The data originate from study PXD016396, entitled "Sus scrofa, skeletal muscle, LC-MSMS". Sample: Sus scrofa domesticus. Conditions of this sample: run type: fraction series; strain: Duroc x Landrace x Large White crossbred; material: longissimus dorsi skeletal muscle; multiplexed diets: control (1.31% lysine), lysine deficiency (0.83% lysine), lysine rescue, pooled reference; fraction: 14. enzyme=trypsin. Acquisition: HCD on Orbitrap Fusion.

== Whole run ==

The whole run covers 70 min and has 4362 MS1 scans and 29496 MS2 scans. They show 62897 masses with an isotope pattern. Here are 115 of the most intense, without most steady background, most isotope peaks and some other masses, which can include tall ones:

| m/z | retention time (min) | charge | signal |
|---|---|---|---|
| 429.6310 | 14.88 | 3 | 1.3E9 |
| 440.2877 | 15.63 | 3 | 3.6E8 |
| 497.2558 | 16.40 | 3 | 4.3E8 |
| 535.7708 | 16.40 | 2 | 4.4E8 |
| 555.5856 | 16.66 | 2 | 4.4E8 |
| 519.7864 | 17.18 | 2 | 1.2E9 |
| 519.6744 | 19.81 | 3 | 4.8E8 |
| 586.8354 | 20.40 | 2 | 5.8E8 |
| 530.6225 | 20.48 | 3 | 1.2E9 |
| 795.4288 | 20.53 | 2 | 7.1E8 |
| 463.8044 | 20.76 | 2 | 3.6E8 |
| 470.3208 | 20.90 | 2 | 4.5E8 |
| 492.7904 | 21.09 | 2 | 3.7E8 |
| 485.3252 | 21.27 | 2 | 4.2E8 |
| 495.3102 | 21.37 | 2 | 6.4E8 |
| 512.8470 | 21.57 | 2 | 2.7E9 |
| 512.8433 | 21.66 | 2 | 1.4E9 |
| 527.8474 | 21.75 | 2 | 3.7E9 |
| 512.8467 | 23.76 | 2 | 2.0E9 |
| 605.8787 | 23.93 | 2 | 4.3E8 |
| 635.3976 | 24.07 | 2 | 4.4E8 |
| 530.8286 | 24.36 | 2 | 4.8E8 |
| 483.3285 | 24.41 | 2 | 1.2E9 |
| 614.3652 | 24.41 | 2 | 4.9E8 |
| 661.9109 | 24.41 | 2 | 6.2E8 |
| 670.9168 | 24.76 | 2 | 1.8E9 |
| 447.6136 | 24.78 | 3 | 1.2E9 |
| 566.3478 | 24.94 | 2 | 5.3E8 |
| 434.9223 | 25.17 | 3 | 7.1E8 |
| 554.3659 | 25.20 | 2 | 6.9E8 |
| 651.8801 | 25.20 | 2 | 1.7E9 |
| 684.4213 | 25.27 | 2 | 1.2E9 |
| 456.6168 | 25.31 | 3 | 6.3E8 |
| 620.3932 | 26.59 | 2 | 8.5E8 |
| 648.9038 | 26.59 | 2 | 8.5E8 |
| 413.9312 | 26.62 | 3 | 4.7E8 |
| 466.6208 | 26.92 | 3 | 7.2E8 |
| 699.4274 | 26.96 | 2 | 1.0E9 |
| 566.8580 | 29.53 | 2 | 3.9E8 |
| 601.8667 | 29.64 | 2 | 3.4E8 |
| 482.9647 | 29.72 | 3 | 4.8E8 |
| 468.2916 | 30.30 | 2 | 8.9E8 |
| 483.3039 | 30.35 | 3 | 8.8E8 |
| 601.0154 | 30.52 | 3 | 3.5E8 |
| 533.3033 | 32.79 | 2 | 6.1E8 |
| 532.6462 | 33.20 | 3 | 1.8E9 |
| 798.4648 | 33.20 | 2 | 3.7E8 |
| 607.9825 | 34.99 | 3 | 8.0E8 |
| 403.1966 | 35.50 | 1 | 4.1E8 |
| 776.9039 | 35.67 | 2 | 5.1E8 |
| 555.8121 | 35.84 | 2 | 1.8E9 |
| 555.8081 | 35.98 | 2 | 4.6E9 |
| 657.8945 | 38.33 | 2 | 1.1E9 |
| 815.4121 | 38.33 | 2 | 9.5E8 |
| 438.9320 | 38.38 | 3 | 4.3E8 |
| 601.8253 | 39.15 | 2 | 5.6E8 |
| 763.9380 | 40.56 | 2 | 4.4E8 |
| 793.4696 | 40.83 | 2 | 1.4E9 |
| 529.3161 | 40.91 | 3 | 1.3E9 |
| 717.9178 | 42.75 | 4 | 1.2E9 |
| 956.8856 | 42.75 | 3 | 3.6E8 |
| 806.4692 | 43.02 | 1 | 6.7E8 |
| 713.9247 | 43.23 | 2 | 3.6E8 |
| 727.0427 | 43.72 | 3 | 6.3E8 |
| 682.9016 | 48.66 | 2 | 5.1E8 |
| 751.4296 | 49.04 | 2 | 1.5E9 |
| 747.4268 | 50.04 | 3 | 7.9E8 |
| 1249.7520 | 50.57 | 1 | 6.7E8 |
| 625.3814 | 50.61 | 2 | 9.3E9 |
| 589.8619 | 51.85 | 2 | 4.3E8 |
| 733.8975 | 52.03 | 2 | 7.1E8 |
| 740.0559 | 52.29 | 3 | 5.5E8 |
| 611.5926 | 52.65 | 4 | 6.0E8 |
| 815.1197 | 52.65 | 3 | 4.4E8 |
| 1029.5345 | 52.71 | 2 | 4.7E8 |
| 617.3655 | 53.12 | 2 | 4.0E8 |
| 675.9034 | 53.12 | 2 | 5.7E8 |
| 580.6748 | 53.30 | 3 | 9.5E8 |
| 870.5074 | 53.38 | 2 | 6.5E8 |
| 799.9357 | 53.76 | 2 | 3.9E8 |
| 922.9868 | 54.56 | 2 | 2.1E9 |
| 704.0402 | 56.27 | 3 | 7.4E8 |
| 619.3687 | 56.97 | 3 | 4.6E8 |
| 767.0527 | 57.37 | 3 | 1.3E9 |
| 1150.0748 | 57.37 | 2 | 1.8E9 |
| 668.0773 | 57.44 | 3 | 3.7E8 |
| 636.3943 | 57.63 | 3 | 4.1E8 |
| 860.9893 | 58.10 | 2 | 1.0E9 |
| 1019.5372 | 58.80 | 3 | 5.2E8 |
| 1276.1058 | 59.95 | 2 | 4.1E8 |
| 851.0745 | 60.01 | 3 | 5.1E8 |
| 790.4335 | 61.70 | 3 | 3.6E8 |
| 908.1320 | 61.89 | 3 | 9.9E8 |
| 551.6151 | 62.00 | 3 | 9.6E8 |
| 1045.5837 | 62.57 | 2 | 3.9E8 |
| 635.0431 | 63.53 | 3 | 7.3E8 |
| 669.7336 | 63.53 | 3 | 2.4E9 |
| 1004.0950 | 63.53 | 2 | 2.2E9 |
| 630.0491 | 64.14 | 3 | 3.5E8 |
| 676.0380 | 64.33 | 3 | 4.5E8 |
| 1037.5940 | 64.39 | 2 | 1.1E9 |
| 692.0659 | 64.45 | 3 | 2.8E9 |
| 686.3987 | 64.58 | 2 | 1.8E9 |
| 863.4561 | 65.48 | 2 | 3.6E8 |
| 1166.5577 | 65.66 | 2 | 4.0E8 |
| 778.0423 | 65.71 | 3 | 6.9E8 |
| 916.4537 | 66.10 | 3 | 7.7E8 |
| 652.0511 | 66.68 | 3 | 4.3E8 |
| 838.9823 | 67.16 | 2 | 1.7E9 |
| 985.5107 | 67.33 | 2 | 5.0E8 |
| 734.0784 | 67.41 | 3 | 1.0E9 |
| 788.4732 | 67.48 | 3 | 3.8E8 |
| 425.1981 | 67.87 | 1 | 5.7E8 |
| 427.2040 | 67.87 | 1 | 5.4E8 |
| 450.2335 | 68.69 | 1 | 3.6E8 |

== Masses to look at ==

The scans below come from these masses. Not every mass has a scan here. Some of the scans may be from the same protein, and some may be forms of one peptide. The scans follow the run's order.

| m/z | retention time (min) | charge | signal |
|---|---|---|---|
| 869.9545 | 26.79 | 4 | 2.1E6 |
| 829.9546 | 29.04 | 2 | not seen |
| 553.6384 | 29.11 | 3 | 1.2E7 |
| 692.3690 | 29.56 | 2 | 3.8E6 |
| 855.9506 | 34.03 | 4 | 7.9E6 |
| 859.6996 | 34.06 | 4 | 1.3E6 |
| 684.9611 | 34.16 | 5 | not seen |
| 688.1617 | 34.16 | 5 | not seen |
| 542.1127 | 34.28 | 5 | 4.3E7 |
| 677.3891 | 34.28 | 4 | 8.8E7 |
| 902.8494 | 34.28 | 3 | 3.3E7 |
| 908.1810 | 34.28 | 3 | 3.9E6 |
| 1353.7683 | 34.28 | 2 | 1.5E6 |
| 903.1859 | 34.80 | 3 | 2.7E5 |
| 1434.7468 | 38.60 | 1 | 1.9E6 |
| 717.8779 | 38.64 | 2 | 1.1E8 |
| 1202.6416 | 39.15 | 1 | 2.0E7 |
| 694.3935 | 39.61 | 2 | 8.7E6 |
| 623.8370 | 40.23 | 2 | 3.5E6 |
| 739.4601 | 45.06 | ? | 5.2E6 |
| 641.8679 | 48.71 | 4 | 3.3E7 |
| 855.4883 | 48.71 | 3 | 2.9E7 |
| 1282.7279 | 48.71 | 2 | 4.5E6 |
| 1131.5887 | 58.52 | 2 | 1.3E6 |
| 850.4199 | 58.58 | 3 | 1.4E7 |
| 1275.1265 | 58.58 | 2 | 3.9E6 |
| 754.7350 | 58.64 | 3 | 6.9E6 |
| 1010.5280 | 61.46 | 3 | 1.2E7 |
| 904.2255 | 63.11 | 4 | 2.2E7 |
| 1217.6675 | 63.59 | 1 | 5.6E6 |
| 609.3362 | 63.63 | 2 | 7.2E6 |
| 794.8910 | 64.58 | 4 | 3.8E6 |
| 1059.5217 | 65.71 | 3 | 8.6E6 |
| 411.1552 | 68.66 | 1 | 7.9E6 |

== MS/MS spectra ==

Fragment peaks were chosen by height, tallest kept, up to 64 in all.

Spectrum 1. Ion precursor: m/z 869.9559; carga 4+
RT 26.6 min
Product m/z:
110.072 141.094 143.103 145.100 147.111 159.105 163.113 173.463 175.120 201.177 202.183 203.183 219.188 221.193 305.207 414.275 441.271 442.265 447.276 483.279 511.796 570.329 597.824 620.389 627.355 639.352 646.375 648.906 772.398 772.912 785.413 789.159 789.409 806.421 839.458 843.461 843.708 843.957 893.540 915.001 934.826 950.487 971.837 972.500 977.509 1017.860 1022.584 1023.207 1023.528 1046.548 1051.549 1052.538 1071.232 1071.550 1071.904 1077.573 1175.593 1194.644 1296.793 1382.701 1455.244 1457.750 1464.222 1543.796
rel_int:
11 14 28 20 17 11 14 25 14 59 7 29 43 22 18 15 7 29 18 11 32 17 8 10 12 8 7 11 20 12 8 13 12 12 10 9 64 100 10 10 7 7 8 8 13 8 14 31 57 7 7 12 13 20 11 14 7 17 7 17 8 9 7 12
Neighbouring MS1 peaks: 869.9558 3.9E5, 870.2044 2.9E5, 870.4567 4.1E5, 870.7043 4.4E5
Ions assigned: 110.072 immonium H, 175.120 y1+, 414.275 a1+, 442.265 b1+, 447.276 y5++, 511.796 y6++, 597.824 y8++, 893.540 y5+, 1022.584 y6+, 1194.644 y8+
Peptide matches:
1) [iTRAQ8plex]-HPGIM[Oxidation]VGM[Oxidation]DQK[iTRAQ8plex]DAYVGDEAQSK[iTRAQ8plex]R: 0.50

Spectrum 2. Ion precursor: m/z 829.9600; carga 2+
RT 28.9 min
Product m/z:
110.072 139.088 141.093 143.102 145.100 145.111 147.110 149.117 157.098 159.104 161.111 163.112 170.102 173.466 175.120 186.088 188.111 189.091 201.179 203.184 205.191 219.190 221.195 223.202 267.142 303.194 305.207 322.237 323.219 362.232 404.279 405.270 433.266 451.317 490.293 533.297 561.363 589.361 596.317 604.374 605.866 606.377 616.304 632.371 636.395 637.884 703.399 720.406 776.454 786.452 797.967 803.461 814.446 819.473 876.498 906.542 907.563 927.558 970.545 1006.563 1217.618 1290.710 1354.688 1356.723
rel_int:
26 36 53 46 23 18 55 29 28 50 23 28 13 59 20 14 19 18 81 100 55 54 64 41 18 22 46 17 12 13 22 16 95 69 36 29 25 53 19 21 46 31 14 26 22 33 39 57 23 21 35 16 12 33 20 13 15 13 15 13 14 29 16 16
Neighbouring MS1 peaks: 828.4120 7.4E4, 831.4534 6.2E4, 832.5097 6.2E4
Ions assigned: 405.270 a1+, 433.266 b1+, 451.317 y1+, 490.293 b2+, 561.363 a3+, 589.361 b3+, 636.395 y3+, 720.406 b4+, 776.454 y5-CH4SO+, 797.967 parent-CH4SO++, 819.473 b5+, 876.498 b6+, 1006.563 y7-CH4SO+
Peptide matches:
1) [iTRAQ8plex]-QGVMVGM[Oxidation]GQK[iTRAQ8plex]: 0.99

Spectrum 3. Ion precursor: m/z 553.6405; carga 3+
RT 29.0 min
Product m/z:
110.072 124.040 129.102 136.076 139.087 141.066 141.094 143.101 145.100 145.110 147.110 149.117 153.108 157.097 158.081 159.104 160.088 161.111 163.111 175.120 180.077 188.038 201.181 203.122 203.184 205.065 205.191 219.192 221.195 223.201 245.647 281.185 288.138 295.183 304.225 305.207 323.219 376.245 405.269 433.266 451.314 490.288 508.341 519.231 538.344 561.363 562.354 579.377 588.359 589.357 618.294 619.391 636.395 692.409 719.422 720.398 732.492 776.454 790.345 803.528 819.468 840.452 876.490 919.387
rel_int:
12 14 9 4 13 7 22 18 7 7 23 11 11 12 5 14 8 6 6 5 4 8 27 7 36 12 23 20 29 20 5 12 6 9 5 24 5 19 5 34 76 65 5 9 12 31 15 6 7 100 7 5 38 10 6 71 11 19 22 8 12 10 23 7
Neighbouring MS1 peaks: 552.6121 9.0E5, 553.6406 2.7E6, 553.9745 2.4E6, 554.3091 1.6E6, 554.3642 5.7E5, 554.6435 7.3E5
The same neutral mass as scan 2, at another charge and at about the same time. Recurring here: scan 2's b1+, b2+, b3+, b4+, b5+, b6+, y1+ and y3+.
Ions assigned: 129.102 internal-GV-CO, 157.097 internal-GV, 205.065 internal-GM[Oxidation], 288.138 internal-GVM, 405.269 a1+, 433.266 b1+, 451.314 y1+, 490.288 b2+, 561.363 a3+, 562.354 y2-NH3+, 579.377 y2+, 589.357 b3+, 636.395 y3+, 720.398 b4+, 776.454 y5-CH4SO+, 819.468 b5+, 840.452 y5+, 876.490 b6+
Peptide matches:
1) [iTRAQ8plex]-QGVMVGM[Oxidation]GQK[iTRAQ8plex]: 0.99

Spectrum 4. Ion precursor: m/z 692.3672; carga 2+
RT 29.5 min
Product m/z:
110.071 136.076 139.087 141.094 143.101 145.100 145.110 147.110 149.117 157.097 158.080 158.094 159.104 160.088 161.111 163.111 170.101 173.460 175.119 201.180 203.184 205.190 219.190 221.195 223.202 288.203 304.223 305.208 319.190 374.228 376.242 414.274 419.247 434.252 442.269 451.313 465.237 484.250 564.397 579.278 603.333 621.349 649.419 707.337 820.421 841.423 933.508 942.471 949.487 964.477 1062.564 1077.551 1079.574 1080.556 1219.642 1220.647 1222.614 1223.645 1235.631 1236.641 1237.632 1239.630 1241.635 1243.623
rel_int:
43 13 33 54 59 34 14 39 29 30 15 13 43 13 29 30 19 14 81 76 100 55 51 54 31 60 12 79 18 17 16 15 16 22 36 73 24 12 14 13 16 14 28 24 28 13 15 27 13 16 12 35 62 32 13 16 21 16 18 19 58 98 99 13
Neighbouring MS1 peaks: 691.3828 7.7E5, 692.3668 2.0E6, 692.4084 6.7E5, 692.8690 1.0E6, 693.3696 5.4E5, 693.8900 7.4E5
Ions assigned: 110.071 immonium H, 136.076 immonium Y, 158.094 y1-NH3+, 175.119 y1+, 288.203 y2+, 414.274 a1+, 442.269 b1+, 484.250 b5++, 841.423 y6+, 942.471 y7+, 949.487 b5-H2O+
Peptide matches:
1) [iTRAQ8plex]-HTFYNELR: 0.98

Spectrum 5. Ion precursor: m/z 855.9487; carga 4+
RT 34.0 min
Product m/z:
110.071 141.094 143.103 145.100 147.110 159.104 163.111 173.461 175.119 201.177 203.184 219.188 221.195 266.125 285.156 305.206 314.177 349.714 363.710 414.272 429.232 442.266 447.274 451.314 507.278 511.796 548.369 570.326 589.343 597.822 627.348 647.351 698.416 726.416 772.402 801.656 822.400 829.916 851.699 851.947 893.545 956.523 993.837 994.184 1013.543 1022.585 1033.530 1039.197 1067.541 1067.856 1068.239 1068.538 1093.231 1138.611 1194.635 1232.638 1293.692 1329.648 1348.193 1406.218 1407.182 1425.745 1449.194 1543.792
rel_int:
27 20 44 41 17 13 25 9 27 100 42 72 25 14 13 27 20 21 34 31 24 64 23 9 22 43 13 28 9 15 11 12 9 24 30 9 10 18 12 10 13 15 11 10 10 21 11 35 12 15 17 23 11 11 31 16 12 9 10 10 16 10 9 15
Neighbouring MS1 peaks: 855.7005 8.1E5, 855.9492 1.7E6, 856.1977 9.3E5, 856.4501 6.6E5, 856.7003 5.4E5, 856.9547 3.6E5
Ions assigned: 110.071 immonium H, 175.119 y1+, 285.156 internal-QGV, 314.177 b3++, 363.710 b4++, 414.272 a1+, 429.232 b5++, 442.266 b1+, 447.274 y5++, 507.278 b7++, 511.796 y6++, 570.326 b2+, 597.822 y8++, 627.348 b3+, 647.351 y9++, 698.416 a4+, 726.416 b4+, 772.402 y11++, 829.916 y12++, 893.545 y5+, 956.523 b6+, 1013.543 b7+, 1022.585 y6+, 1138.611 y15++, 1194.635 y8+, 1232.638 y17++, 1293.692 y9+, 1329.648 b10+, 1407.182 b21++, 1425.745 y21++, 1543.792 y11+
Peptide matches:
1) [iTRAQ8plex]-HQGVMVGMGQK[iTRAQ8plex]DSYVGDEAQSK[iTRAQ8plex]R with an M+1 precursor: 0.98

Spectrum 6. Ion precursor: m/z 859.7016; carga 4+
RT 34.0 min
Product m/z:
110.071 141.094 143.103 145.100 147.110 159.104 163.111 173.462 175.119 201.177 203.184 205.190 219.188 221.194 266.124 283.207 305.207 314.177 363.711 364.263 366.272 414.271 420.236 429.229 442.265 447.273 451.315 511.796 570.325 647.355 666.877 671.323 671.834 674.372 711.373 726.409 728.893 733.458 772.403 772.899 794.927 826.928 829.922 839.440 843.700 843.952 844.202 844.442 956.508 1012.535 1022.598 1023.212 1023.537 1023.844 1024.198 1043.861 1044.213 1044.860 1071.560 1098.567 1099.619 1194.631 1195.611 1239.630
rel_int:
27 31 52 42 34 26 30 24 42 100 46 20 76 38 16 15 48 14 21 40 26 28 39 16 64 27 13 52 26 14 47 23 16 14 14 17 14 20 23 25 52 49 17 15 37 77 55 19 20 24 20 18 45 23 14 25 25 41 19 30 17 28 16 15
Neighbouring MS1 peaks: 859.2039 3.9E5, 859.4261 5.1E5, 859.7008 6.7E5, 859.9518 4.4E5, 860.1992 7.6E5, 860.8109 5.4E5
Ions assigned: 110.071 immonium H, 175.119 y1+, 314.177 b3++, 363.711 b4++, 414.271 a1+, 420.236 b5-H2O++, 429.229 b5++, 442.265 b1+, 447.273 y5++, 511.796 y6++, 570.325 b2+, 647.355 y9++, 726.409 b4+, 728.893 y10++, 772.403 y11++, 772.899 y11++ isotope, 829.922 y12++, 839.440 b5-H2O+, 843.700 parent-CH4SO++++, 843.952 parent-CH4SO++++ isotope, 844.202 parent-CH4SO++++ 2nd isotope, 956.508 b6+, 1022.598 y6+, 1194.631 y8+
Peptide matches:
1) [iTRAQ8plex]-HQGVMVGM[Oxidation]GQK[iTRAQ8plex]DSYVGDEAQSK[iTRAQ8plex]R: 0.90
2) [iTRAQ8plex]-HQGVM[Oxidation]VGMGQK[iTRAQ8plex]DSYVGDEAQSK[iTRAQ8plex]R: 0.05
The site of the modification is ambiguous.

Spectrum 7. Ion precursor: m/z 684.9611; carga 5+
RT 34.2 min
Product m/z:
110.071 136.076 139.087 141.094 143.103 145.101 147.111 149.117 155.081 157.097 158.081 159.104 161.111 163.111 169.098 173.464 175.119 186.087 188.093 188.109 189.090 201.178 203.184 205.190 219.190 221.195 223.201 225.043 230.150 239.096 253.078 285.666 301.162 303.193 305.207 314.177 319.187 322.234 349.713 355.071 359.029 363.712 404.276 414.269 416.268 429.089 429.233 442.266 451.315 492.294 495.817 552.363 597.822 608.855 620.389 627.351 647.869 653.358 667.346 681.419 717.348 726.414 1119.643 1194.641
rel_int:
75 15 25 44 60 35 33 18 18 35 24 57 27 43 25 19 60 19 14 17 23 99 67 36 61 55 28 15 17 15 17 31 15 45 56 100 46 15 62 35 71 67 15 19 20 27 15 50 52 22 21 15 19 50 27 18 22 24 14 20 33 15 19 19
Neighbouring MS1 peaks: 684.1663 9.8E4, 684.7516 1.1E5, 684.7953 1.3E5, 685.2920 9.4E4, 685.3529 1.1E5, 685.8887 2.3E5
Ions assigned: 110.071 immonium H, 136.076 immonium Y, 175.119 y1+, 285.666 b2++, 314.177 b3++, 363.712 b4++, 414.269 a1+, 429.233 b5++, 442.266 b1+, 597.822 y8++, 627.351 b3+, 726.414 b4+, 1194.641 y8+
Peptide matches:
1) [iTRAQ8plex]-HQGVMVGMGQK[iTRAQ8plex]DSYVGDEAQSK[iTRAQ8plex]R with an M+1 precursor: 0.55
2) [iTRAQ8plex]-HQGVMVGM[Oxidation]GQK[iTRAQ8plex]DAYVGDEAQSK[iTRAQ8plex]R with an M+1 precursor: 0.20
The evidence is split between these peptides.

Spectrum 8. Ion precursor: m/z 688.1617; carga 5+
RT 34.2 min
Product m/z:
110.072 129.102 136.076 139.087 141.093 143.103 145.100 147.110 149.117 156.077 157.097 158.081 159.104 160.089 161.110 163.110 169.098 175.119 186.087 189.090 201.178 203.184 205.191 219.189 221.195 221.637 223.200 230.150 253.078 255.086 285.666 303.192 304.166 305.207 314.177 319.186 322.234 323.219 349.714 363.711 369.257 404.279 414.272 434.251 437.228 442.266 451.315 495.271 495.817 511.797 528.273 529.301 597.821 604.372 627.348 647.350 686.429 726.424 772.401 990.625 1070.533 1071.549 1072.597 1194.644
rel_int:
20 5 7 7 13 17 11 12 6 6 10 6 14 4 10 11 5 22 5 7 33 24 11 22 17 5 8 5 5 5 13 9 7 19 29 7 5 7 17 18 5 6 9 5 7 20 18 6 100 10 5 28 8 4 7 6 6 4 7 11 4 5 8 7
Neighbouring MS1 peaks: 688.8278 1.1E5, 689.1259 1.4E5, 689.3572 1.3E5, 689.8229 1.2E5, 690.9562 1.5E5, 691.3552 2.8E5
Ions assigned: 110.072 immonium H, 136.076 immonium Y, 175.119 y1+, 221.637 b1++, 285.666 b2++, 314.177 b3++, 363.711 b4++, 414.272 a1+, 437.228 b5++, 442.266 b1+, 511.797 y6++, 597.821 y8++, 627.348 b3+, 647.350 y9++, 726.424 b4+, 772.401 y11++, 1194.644 y8+
Peptide matches:
1) [iTRAQ8plex]-HQGVM[Oxidation]VGMGQK[iTRAQ8plex]DSYVGDEAQSK[iTRAQ8plex]R with an M+1 precursor: 0.75
2) [iTRAQ8plex]-HQGVMVGM[Oxidation]GQK[iTRAQ8plex]DSYVGDEAQSK[iTRAQ8plex]R with an M+1 precursor: 0.10
The site of the modification is ambiguous.

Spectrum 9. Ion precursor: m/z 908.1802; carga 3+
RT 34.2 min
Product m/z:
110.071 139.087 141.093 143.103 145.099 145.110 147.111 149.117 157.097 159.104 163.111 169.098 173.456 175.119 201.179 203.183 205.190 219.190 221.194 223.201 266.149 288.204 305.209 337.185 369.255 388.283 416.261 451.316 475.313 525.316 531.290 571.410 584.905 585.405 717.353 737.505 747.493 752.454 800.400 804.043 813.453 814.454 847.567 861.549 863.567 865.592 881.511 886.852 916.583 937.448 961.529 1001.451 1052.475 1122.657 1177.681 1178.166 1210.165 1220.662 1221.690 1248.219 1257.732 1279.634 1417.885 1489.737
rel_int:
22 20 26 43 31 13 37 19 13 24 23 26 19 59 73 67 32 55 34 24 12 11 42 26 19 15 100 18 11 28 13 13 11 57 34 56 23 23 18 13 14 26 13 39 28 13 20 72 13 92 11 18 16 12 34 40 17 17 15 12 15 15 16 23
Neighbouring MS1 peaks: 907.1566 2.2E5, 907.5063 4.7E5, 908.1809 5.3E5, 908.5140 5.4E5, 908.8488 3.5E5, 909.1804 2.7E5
Ions assigned: 110.071 immonium H, 175.119 y1+, 266.149 y4++, 288.204 y2+, 369.255 b1++, 416.261 y3+, 531.290 y4+, 585.405 b2++, 717.353 y6+, 737.505 b1+, 747.493 b5++, 804.043 b6++, 861.549 b7++, 886.852 parent-CH4SO+++, 937.448 y8-CH4SO+, 1001.451 y8+, 1052.475 y9-CH4SO+, 1489.737 y13-CH4SO+
Peptide matches:
1) [iTRAQ8plex]-K[iTRAQ8plex]K[iTRAQ8plex]PLNIDHM[Oxidation]GEDQLR: 0.99

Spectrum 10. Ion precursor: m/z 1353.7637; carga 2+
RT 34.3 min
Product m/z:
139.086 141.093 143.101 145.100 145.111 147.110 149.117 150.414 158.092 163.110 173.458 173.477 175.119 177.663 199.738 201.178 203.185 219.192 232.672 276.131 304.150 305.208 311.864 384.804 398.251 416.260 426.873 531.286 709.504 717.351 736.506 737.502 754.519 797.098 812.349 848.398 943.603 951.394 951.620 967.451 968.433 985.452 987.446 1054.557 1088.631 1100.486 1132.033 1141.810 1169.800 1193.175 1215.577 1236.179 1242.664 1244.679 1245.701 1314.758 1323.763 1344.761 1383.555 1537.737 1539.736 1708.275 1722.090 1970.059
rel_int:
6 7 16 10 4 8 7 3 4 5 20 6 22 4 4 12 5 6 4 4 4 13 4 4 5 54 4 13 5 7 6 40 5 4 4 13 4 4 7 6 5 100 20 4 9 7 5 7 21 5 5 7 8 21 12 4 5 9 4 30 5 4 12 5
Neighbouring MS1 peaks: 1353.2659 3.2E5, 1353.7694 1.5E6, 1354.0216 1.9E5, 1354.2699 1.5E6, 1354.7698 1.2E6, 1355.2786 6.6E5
Relative to scan 9, the neutral mass is about 16.01 Da lighter. The peaks in common include scan 9's b1+, y1+, y3+, y4+ and y6+. Moved by the same mass: scan 9's y8+ to 985.452.
Ions assigned: 158.092 y1-NH3+, 175.119 y1+, 398.251 y3-H2O+, 416.260 y3+, 531.286 y4+, 717.351 y6+, 737.502 b1+, 848.398 y7+, 967.451 y8-H2O+, 968.433 y8-NH3+, 985.452 y8+, 1088.631 b11++, 1100.486 y9+, 1141.810 a2+, 1169.800 b2+, 1344.761 parent-H2O++, 1537.737 y13+, 1722.090 b7+, 1970.059 y14+
Peptide matches:
1) [iTRAQ8plex]-K[iTRAQ8plex]K[iTRAQ8plex]PLNIDHMGEDQLR: 0.99

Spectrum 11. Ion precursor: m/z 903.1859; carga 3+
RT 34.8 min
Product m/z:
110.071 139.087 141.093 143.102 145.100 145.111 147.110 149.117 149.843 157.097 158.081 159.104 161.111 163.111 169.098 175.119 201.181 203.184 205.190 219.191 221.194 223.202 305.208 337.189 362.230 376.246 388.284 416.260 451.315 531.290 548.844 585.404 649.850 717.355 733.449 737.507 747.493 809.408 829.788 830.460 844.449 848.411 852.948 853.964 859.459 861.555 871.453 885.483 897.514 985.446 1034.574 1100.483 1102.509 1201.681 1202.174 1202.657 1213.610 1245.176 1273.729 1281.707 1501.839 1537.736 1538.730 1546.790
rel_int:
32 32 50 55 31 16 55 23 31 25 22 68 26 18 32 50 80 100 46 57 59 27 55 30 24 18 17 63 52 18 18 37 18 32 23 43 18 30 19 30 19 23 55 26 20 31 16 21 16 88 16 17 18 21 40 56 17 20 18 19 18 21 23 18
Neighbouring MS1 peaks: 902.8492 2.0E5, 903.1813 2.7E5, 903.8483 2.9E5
Ions assigned: 110.071 immonium H, 175.119 y1+, 416.260 y3+, 531.290 y4+, 585.404 b2++, 717.355 y6+, 737.507 b1+, 747.493 b5++, 861.555 b7++, 985.446 y8+, 1100.483 y9+, 1201.681 b13-NH3++, 1202.174 b13-NH3++ isotope, 1537.736 y13+, 1538.730 y13+ isotope
Peptide matches:
1) [iTRAQ8plex]-K[iTRAQ8plex]K[iTRAQ8plex]PLNIDHMGEDQLR with an M+1 precursor: 0.99

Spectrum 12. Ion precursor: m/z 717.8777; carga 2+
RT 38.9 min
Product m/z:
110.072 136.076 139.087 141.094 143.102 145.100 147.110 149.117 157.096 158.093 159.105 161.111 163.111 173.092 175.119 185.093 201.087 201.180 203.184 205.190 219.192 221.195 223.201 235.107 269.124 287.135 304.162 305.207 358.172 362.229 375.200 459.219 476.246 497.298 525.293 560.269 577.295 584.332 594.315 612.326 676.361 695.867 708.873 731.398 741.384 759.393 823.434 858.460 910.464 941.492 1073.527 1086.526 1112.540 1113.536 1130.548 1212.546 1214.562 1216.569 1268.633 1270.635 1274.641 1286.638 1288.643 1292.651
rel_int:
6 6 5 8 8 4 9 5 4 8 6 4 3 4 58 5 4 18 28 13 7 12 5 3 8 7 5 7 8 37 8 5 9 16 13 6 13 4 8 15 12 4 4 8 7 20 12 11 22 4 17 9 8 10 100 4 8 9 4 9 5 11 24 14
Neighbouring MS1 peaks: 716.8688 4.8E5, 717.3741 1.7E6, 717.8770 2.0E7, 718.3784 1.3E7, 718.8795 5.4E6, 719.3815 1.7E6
Ions assigned: 136.076 immonium Y, 158.093 y1-NH3+, 173.092 internal-TA, 175.119 y1+, 201.087 internal-AE, 235.107 internal-SF, 287.135 y2-NH3+, 304.162 y2+, 358.172 y3-NH3+, 362.229 b1+, 375.200 y3+, 459.219 y4-NH3+, 476.246 y4+, 497.298 a2+, 525.293 b2+, 560.269 y5-NH3+, 577.295 y5+, 584.332 a3+, 594.315 b3-H2O+, 612.326 b3+, 676.361 y6+, 708.873 parent-H2O++, 731.398 a4+, 741.384 b4-H2O+, 759.393 b4+, 823.434 y7+, 858.460 b5+, 910.464 y8+, 941.492 b6-H2O+, 1073.527 y9+
Peptide matches:
1) [iTRAQ8plex]-GYSFVTTAER: 0.99

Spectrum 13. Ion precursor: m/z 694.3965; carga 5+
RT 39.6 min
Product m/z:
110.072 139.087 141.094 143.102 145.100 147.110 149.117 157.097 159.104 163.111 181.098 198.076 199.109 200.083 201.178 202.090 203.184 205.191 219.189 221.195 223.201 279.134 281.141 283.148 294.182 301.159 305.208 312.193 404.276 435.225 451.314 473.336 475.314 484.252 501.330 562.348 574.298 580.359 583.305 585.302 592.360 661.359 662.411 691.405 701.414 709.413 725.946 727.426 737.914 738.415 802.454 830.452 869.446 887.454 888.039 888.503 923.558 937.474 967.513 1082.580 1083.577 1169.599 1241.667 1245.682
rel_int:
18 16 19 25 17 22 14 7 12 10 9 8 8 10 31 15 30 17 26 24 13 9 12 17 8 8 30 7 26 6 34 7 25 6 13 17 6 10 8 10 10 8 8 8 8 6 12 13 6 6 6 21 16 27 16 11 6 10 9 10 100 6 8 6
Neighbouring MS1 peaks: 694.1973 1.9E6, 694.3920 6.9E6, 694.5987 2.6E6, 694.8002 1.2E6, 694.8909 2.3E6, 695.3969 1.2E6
Ions assigned: 110.072 immonium H, 294.182 internal-PTL-H2O, 312.193 internal-PTL, 404.276 b1+, 451.314 y1+, 475.314 b2+, 484.252 b6++, 562.348 y2-H2O+, 574.298 b8-H2O++, 580.359 y2+, 583.305 b8++, 592.360 y10+++, 701.414 b4+, 725.946 y7++, 737.914 b11-H2O++, 738.415 b11-H2O++ isotope, 802.454 a5+, 830.452 b5+, 888.039 y10++, 923.558 y11++, 967.513 b6+
Peptide matches:
1) [iTRAQ8plex]-VAPEEHPTLLTEAPLNPK[iTRAQ8plex]ANREK[iTRAQ8plex] with an M+1 precursor: 0.98

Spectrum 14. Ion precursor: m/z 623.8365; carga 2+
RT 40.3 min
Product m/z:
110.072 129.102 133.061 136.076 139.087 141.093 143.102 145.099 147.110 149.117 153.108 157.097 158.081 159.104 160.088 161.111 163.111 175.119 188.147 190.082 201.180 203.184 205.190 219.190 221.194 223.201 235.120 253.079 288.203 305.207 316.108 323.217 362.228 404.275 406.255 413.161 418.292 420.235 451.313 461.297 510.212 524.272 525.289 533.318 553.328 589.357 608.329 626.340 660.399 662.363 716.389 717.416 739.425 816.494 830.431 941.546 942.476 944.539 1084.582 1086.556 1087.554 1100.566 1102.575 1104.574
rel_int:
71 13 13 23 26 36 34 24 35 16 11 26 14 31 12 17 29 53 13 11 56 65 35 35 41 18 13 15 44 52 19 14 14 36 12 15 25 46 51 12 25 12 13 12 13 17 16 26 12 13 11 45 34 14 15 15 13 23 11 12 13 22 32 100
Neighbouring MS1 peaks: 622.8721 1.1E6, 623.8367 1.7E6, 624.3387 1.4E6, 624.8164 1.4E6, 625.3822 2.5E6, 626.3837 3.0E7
Ions assigned: 136.076 immonium Y, 175.119 y1+, 288.203 y2+, 406.255 b1+, 553.328 b2+, 716.389 b3+, 830.431 b4+
Peptide matches:
1) [iTRAQ8plex]-TFYNELR: 0.90

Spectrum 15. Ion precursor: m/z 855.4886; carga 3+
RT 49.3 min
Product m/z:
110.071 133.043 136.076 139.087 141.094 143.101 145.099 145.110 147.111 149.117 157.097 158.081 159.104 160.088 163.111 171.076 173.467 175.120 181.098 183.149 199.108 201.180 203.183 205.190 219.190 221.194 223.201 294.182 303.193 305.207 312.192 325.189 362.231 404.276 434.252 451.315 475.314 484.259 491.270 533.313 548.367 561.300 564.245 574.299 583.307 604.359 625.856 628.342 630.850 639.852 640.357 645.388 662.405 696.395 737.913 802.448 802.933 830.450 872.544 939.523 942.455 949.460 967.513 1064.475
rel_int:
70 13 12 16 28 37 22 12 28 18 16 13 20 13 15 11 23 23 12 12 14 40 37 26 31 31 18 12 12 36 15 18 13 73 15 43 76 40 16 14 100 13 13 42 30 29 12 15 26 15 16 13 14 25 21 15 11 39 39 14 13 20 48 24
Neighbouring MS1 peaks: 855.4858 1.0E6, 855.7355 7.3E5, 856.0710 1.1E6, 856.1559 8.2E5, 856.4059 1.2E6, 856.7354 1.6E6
Ions assigned: 110.071 immonium H, 181.098 internal-PT-H2O, 199.108 internal-PT, 312.192 internal-PTL, 404.276 b1+, 451.315 y1+, 475.314 b2+, 484.259 b6++, 548.367 y2+, 574.299 b8-H2O++, 583.307 b8++, 630.850 b9-H2O++, 639.852 b9++, 640.357 b9++ isotope, 645.388 y3-NH3+, 662.405 y3+, 696.395 b10++, 737.913 b11-H2O++, 830.450 b5+, 872.544 y5+, 967.513 b6+
Peptide matches:
1) [iTRAQ8plex]-VAPEEHPTLLTEAPLNPK[iTRAQ8plex]: 0.99

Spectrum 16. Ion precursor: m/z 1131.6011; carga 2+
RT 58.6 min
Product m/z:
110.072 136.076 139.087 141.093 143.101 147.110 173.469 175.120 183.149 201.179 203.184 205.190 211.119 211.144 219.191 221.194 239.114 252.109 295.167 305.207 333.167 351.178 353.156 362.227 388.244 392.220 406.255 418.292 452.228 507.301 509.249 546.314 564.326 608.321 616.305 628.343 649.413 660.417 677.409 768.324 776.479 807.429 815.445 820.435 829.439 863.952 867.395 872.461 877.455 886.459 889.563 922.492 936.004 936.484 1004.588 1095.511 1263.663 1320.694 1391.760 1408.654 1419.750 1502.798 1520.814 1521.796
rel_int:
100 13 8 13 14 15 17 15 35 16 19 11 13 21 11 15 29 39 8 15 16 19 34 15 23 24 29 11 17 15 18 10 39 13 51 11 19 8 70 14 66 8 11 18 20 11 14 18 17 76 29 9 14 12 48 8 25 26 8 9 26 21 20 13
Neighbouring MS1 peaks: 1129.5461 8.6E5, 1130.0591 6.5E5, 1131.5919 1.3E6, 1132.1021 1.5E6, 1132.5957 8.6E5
Ions assigned: 110.072 immonium H, 136.076 immonium Y, 183.149 internal-PI-CO, 211.119 internal-TH-CO, 211.144 internal-PI, 239.114 internal-TH, 252.109 internal-HN, 295.167 y2+, 351.178 internal-HNV, 353.156 internal-THN, 392.220 y3+, 406.255 b1+, 507.301 b2+, 546.314 b3-H2O+, 564.326 b3+, 649.413 a4+, 677.409 b4+, 776.479 b5+, 820.435 b14-H2O++, 829.439 b14++, 877.455 b15-H2O++, 886.459 b15++, 889.563 b6+, 936.004 b16++, 1004.588 b7+, 1263.663 b10+, 1320.694 b11+, 1391.760 a12+, 1419.750 b12+, 1502.798 b13-H2O+, 1520.814 b13+
Peptide matches:
1) [iTRAQ8plex]-TTGIVLDSGDGVTHNVPIY: 0.99

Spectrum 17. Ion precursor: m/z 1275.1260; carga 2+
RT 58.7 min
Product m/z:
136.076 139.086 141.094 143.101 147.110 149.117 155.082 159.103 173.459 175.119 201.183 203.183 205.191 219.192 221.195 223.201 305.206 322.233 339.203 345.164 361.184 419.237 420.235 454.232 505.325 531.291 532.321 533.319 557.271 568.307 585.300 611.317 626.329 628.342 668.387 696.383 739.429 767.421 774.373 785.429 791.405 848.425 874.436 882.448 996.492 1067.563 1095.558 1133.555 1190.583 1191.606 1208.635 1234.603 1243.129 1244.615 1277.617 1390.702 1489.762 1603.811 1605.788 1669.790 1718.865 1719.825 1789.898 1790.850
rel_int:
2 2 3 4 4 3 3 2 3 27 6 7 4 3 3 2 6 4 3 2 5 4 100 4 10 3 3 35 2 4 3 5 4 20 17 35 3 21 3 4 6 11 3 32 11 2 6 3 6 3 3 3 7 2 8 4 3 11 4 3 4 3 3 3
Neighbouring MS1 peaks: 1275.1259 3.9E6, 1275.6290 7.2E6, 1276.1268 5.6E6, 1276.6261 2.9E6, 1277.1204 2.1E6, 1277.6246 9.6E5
Ions assigned: 136.076 immonium Y, 155.082 internal-PG, 175.119 y1+, 339.203 internal-PGIA, 361.184 y3+, 420.235 b1+, 505.325 a2+, 531.291 y5+, 533.319 b2+, 611.317 y6-NH3+, 628.342 y6+, 668.387 a3+, 696.383 b3+, 739.429 a4+, 767.421 b4+, 774.373 y7-NH3+, 791.405 y7+, 874.436 y8-CH4SO+, 882.448 b5+, 996.492 b6+, 1067.563 a7+, 1095.558 b7+, 1133.555 y11-CH4SO+, 1190.583 y12-CH4SO+, 1191.606 b8-NH3+, 1208.635 b8+, 1243.129 parent-CH4SO++, 1277.617 y13-CH4SO+, 1489.762 y15-CH4SO+, 1603.811 y16-CH4SO+
Peptide matches:
1) [iTRAQ8plex]-DLYAN[Deamidated]NVLSGGTTM[Oxidation]YPGIADR: 0.98

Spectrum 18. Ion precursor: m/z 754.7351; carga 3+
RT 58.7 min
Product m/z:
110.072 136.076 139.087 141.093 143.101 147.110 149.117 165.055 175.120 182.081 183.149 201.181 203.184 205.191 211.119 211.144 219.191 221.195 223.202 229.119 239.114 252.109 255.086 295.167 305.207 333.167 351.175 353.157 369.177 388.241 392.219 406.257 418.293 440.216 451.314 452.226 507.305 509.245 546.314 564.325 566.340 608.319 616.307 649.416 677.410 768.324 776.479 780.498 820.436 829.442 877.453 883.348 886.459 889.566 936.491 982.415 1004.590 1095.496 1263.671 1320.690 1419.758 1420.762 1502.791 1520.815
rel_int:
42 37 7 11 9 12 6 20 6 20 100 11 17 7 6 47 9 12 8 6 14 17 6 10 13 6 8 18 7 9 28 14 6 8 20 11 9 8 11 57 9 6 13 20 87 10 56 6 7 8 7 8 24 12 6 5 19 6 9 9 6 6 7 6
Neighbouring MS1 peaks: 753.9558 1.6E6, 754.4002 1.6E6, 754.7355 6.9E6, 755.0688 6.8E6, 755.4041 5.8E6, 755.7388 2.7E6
Same neutral mass as scan 16, at another charge and at about the same time. The peaks in common include scan 16's b10+, b11+, b12+, b13+, b14++, b15++, y2+ and y3+.
Ions assigned: 110.072 immonium H, 136.076 immonium Y, 182.081 y1+, 183.149 internal-PI-CO, 211.119 internal-TH-CO, 211.144 internal-PI, 229.119 internal-LD, 239.114 internal-TH, 252.109 internal-HN, 295.167 y2+, 351.175 internal-HNV, 353.157 internal-THN, 392.219 y3+, 406.257 b1+, 452.226 internal-VTHN, 507.305 b2+, 546.314 b3-H2O+, 564.325 b3+, 649.416 a4+, 677.410 b4+, 776.479 b5+, 820.436 b14-H2O++, 829.442 b14++, 877.453 b15-H2O++, 886.459 b15++, 889.566 b6+, 1004.590 b7+, 1263.671 b10+, 1320.690 b11+, 1419.758 b12+, 1420.762 b12+ isotope, 1502.791 b13-H2O+, 1520.815 b13+
Peptide matches:
1) [iTRAQ8plex]-TTGIVLDSGDGVTHNVPIY: 0.99

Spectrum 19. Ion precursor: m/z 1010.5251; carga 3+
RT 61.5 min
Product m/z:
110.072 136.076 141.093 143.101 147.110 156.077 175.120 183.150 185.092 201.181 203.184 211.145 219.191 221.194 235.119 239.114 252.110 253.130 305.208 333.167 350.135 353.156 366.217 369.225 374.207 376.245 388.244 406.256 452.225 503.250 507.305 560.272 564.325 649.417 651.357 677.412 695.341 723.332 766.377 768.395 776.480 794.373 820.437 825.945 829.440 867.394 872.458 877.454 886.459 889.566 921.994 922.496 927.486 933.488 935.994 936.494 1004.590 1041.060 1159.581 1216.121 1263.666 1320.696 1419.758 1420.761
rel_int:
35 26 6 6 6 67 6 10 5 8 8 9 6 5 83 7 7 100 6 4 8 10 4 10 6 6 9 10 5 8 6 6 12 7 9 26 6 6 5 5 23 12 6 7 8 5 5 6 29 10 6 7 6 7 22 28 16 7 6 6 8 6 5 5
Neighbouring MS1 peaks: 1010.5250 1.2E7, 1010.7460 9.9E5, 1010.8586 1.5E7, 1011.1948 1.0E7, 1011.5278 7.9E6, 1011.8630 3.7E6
Against scan 16, the neutral mass is about 767.37 Da heavier. The peaks in common include that scan's b6+, b7+, b10+, b11+, b12+, b14++, b15++ and b16++. Moved by the same mass: that scan's y3+ to 1159.581 (y10+ here).
Ions assigned: 110.072 immonium H, 136.076 immonium Y, 156.077 y1+, 183.150 internal-PI-CO, 211.145 internal-PI, 235.119 y2-H2O+, 239.114 internal-TH, 252.110 internal-HN, 253.130 y2+, 350.135 internal-YEG, 353.156 internal-THN, 366.217 y3+, 374.207 internal-PIY, 406.256 b1+, 452.225 internal-VTHN, 503.250 internal-PIYE, 507.305 b2+, 560.272 internal-PIYEG, 564.325 b3+, 649.417 a4+, 677.412 b4+, 723.332 internal-PIYEGY, 776.480 b5+, 820.437 b14-H2O++, 829.440 b14++, 877.454 b15-H2O++, 886.459 b15++, 889.566 b6+, 927.486 b16-NH3++, 935.994 b16++, 936.494 b16++ isotope, 1004.590 b7+, 1041.060 b18++, 1159.581 y10+, 1263.666 b10+, 1320.696 b11+, 1419.758 b12+, 1420.761 b12+ isotope
Peptide matches:
1) [iTRAQ8plex]-TTGIVLDSGDGVTHNVPIYEGYALPH: 0.99

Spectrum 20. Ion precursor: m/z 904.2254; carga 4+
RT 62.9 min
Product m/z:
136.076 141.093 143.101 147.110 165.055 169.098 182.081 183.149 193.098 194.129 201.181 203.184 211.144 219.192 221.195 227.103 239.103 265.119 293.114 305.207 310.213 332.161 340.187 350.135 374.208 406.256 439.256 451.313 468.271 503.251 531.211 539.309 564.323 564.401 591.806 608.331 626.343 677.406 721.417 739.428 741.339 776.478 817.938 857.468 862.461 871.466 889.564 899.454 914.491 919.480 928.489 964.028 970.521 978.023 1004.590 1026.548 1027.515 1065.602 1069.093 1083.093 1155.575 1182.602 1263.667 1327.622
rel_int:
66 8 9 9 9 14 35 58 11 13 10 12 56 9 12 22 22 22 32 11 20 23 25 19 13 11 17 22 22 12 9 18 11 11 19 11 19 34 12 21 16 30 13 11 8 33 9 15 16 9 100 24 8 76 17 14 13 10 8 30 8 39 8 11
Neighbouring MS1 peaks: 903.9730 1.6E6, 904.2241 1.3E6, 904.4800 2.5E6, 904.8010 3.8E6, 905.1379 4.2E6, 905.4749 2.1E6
Ions assigned: 136.076 immonium Y, 406.256 b1+, 564.323 b3+, 677.406 b4+, 776.478 b5+, 889.564 b6+, 970.521 y17-NH3++, 1004.590 b7+, 1263.667 b10+
Peptide matches:
1) [iTRAQ8plex]-TTGIVLDSGDGVTHNVPIYEGYALPHAIMRL: 0.45

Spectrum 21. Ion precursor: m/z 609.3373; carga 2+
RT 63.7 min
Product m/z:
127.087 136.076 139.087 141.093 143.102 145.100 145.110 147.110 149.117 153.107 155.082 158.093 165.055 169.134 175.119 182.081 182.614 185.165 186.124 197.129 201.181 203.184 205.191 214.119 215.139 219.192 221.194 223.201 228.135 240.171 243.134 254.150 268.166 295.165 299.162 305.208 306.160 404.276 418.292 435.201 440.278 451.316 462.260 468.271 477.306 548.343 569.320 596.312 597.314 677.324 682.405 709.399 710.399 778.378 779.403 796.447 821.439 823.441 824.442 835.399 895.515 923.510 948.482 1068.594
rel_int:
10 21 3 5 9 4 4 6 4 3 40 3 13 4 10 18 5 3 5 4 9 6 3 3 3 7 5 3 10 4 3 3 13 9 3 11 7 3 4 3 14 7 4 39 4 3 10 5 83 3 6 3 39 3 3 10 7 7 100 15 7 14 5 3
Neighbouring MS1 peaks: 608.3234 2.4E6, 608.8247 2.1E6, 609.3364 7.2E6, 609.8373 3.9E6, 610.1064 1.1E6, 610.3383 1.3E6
Ions assigned: 136.076 immonium Y, 182.081 y1+, 186.124 internal-NV-CO, 214.119 internal-NV, 215.139 internal-EI-CO, 228.135 internal-IN, 243.134 internal-EI, 295.165 y2+, 440.278 a1+, 468.271 b1+, 569.320 a2+, 597.314 b2+, 682.405 a3+, 710.399 b3+, 796.447 a4+, 824.442 b4+, 895.515 a5+, 923.510 b5+
Peptide matches:
1) [iTRAQ8plex]-YEINVLY: 0.98

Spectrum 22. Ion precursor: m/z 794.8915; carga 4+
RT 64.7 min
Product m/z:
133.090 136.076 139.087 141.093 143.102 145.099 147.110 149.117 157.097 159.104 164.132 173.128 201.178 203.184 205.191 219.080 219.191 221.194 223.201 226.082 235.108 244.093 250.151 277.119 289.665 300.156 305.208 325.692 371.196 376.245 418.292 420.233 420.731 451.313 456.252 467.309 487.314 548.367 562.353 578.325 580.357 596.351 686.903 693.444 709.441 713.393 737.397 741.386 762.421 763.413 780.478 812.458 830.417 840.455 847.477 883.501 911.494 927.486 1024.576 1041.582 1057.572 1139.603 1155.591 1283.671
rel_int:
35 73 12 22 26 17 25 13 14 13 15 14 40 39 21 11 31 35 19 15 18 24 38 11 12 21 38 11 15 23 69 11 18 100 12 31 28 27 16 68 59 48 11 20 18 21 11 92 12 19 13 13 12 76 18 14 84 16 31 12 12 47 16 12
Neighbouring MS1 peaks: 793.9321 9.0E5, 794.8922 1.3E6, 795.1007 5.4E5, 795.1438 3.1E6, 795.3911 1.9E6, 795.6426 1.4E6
Ions assigned: 136.076 immonium Y, 219.080 internal-MS, 226.082 internal-EN-H2O, 244.093 internal-EN, 277.119 internal-FE, 300.156 internal-ALD, 418.292 b1+, 451.313 y1+, 562.353 y2-H2O+, 578.325 b2+, 580.357 y2+, 713.393 a3+, 741.386 b3+, 812.458 a4+, 840.455 b4+, 883.501 a5+, 911.494 b5+, 1024.576 b6+, 1139.603 b7+
Peptide matches:
1) [iTRAQ8plex]-LC[Carbamidomethyl]YVALDFENEMSM[Oxidation]AAASSSVEK[iTRAQ8plex]: 0.45
2) [iTRAQ8plex]-LC[Carbamidomethyl]YVALDFENEM[Oxidation]SMAAASSSVEK[iTRAQ8plex]: 0.40
The site of the modification is ambiguous.

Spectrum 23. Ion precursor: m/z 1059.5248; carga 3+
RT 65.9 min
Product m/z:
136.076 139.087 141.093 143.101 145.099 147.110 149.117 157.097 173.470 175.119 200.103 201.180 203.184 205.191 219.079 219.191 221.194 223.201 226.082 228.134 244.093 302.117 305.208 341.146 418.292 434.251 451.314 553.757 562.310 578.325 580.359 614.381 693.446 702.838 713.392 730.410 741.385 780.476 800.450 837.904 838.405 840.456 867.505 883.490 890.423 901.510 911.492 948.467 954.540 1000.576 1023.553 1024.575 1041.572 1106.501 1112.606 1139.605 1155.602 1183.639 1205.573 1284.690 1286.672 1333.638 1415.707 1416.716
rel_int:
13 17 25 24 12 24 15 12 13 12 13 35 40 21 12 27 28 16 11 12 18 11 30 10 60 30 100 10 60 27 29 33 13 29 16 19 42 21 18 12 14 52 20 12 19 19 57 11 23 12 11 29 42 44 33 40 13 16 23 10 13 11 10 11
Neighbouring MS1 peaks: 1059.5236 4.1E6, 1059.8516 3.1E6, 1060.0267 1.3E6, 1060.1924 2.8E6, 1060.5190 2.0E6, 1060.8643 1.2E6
Ions assigned: 136.076 immonium Y, 418.292 b1+, 451.314 y1+, 578.325 b2+, 580.359 y2+, 713.392 a3+, 741.385 b3+, 840.456 b4+, 911.492 b5+, 1024.575 b6+, 1139.605 b7+, 1286.672 b8+, 1415.707 b9+, 1416.716 b9+ isotope
Peptide matches:
1) [iTRAQ8plex]-LC[Carbamidomethyl]YVALDFENEM[Oxidation]SMAAASSSVEK[iTRAQ8plex]: 0.55
2) [iTRAQ8plex]-LC[Carbamidomethyl]YVALDFENEMSM[Oxidation]AAASSSVEK[iTRAQ8plex]: 0.30
The site of the modification is ambiguous.

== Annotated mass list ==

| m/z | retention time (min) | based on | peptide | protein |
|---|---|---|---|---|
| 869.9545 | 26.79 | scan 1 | [iTRAQ8plex]-HPGIM[Oxidation]VGM[Oxidation]DQK[iTRAQ8plex]DAYVGDEAQSK[iTRAQ8plex]R (only a guess) | a variant or close relative of ACTA1, if the peptide is right |
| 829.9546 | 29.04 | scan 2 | [iTRAQ8plex]-QGVMVGM[Oxidation]GQK[iTRAQ8plex] | ACTA1 (or a close relative) |
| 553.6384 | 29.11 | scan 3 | [iTRAQ8plex]-QGVMVGM[Oxidation]GQK[iTRAQ8plex] | ACTA1 (or a close relative) |
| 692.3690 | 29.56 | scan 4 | [iTRAQ8plex]-HTFYNELR | ACTA1 (or a close relative) |
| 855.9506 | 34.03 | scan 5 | [iTRAQ8plex]-HQGVMVGMGQK[iTRAQ8plex]DSYVGDEAQSK[iTRAQ8plex]R with an M+1 precursor | ACTA1 (or a close relative) |
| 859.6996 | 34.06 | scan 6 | [iTRAQ8plex]-HQGVMVGM[Oxidation]GQK[iTRAQ8plex]DSYVGDEAQSK[iTRAQ8plex]R (site uncertain) | ACTA1 (or a close relative) |
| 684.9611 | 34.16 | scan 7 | [iTRAQ8plex]-HQGVMVGMGQK[iTRAQ8plex]DSYVGDEAQSK[iTRAQ8plex]R with an M+1 precursor (uncertain) | ACTA1 (or a close relative), if the peptide is right |
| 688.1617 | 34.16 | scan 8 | [iTRAQ8plex]-HQGVM[Oxidation]VGMGQK[iTRAQ8plex]DSYVGDEAQSK[iTRAQ8plex]R with an M+1 precursor (site uncertain) | ACTA1 (or a close relative) |
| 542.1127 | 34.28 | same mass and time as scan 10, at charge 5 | [iTRAQ8plex]-K[iTRAQ8plex]K[iTRAQ8plex]PLNIDHMGEDQLR | TNNT1 |
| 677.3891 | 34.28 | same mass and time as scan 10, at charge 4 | [iTRAQ8plex]-K[iTRAQ8plex]K[iTRAQ8plex]PLNIDHMGEDQLR | TNNT1 |
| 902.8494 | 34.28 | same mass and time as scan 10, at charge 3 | [iTRAQ8plex]-K[iTRAQ8plex]K[iTRAQ8plex]PLNIDHMGEDQLR | TNNT1 |
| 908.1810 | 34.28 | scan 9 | [iTRAQ8plex]-K[iTRAQ8plex]K[iTRAQ8plex]PLNIDHM[Oxidation]GEDQLR | TNNT1 |
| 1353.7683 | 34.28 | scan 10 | [iTRAQ8plex]-K[iTRAQ8plex]K[iTRAQ8plex]PLNIDHMGEDQLR | TNNT1 |
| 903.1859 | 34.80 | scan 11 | [iTRAQ8plex]-K[iTRAQ8plex]K[iTRAQ8plex]PLNIDHMGEDQLR with an M+1 precursor | TNNT1 |
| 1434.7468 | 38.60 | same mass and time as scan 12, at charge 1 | [iTRAQ8plex]-GYSFVTTAER | ACTA1 |
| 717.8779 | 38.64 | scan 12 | [iTRAQ8plex]-GYSFVTTAER | ACTA1 |
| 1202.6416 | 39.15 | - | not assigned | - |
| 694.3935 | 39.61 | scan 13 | [iTRAQ8plex]-VAPEEHPTLLTEAPLNPK[iTRAQ8plex]ANREK[iTRAQ8plex] with an M+1 precursor | ACTA1 |
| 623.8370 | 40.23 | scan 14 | [iTRAQ8plex]-TFYNELR | ACTA1 (or a close relative) |
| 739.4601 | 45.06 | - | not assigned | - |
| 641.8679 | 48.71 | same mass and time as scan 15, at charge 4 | [iTRAQ8plex]-VAPEEHPTLLTEAPLNPK[iTRAQ8plex] | ACTA1 |
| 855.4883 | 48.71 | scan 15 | [iTRAQ8plex]-VAPEEHPTLLTEAPLNPK[iTRAQ8plex] | ACTA1 |
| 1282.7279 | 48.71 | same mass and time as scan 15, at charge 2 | [iTRAQ8plex]-VAPEEHPTLLTEAPLNPK[iTRAQ8plex] | ACTA1 |
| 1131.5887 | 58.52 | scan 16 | [iTRAQ8plex]-TTGIVLDSGDGVTHNVPIY | ACTA1 |
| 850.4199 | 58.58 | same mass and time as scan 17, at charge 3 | [iTRAQ8plex]-DLYAN[Deamidated]NVLSGGTTM[Oxidation]YPGIADR | a variant or close relative of ACTA1 |
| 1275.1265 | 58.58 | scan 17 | [iTRAQ8plex]-DLYAN[Deamidated]NVLSGGTTM[Oxidation]YPGIADR | a variant or close relative of ACTA1 |
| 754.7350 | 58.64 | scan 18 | [iTRAQ8plex]-TTGIVLDSGDGVTHNVPIY | ACTA1 |
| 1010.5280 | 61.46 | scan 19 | [iTRAQ8plex]-TTGIVLDSGDGVTHNVPIYEGYALPH | ACTA1 |
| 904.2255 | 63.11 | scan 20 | [iTRAQ8plex]-TTGIVLDSGDGVTHNVPIYEGYALPHAIMRL (only a guess) | ACTA1, if the peptide is right |
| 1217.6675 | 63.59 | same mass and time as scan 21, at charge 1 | [iTRAQ8plex]-YEINVLY | TNNT1 |
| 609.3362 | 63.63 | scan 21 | [iTRAQ8plex]-YEINVLY | TNNT1 |
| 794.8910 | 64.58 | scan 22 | [iTRAQ8plex]-LC[Carbamidomethyl]YVALDFENEMSM[Oxidation]AAASSSVEK[iTRAQ8plex] (site uncertain) | a variant or close relative of ACTA1 |
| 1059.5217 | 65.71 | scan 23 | [iTRAQ8plex]-LC[Carbamidomethyl]YVALDFENEM[Oxidation]SMAAASSSVEK[iTRAQ8plex] (site uncertain) | a variant or close relative of ACTA1 |
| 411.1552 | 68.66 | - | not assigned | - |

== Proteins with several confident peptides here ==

- Scans 2, 3, 4, 5, 6, 8, 12, 13, 14, 15, 16, 17, 18, 19, 22 and 23: 11 peptides of Actin, alpha skeletal muscle (ACTA1, P68137) or of its close relatives. Scans 1, 7 and 20 may belong here too.
- Scans 9, 10, 11 and 21: 2 peptides of Troponin T, slow skeletal muscle (TNNT1, Q75ZZ6). These scans cover residues 190-204 and 233-239 of its 262 residues.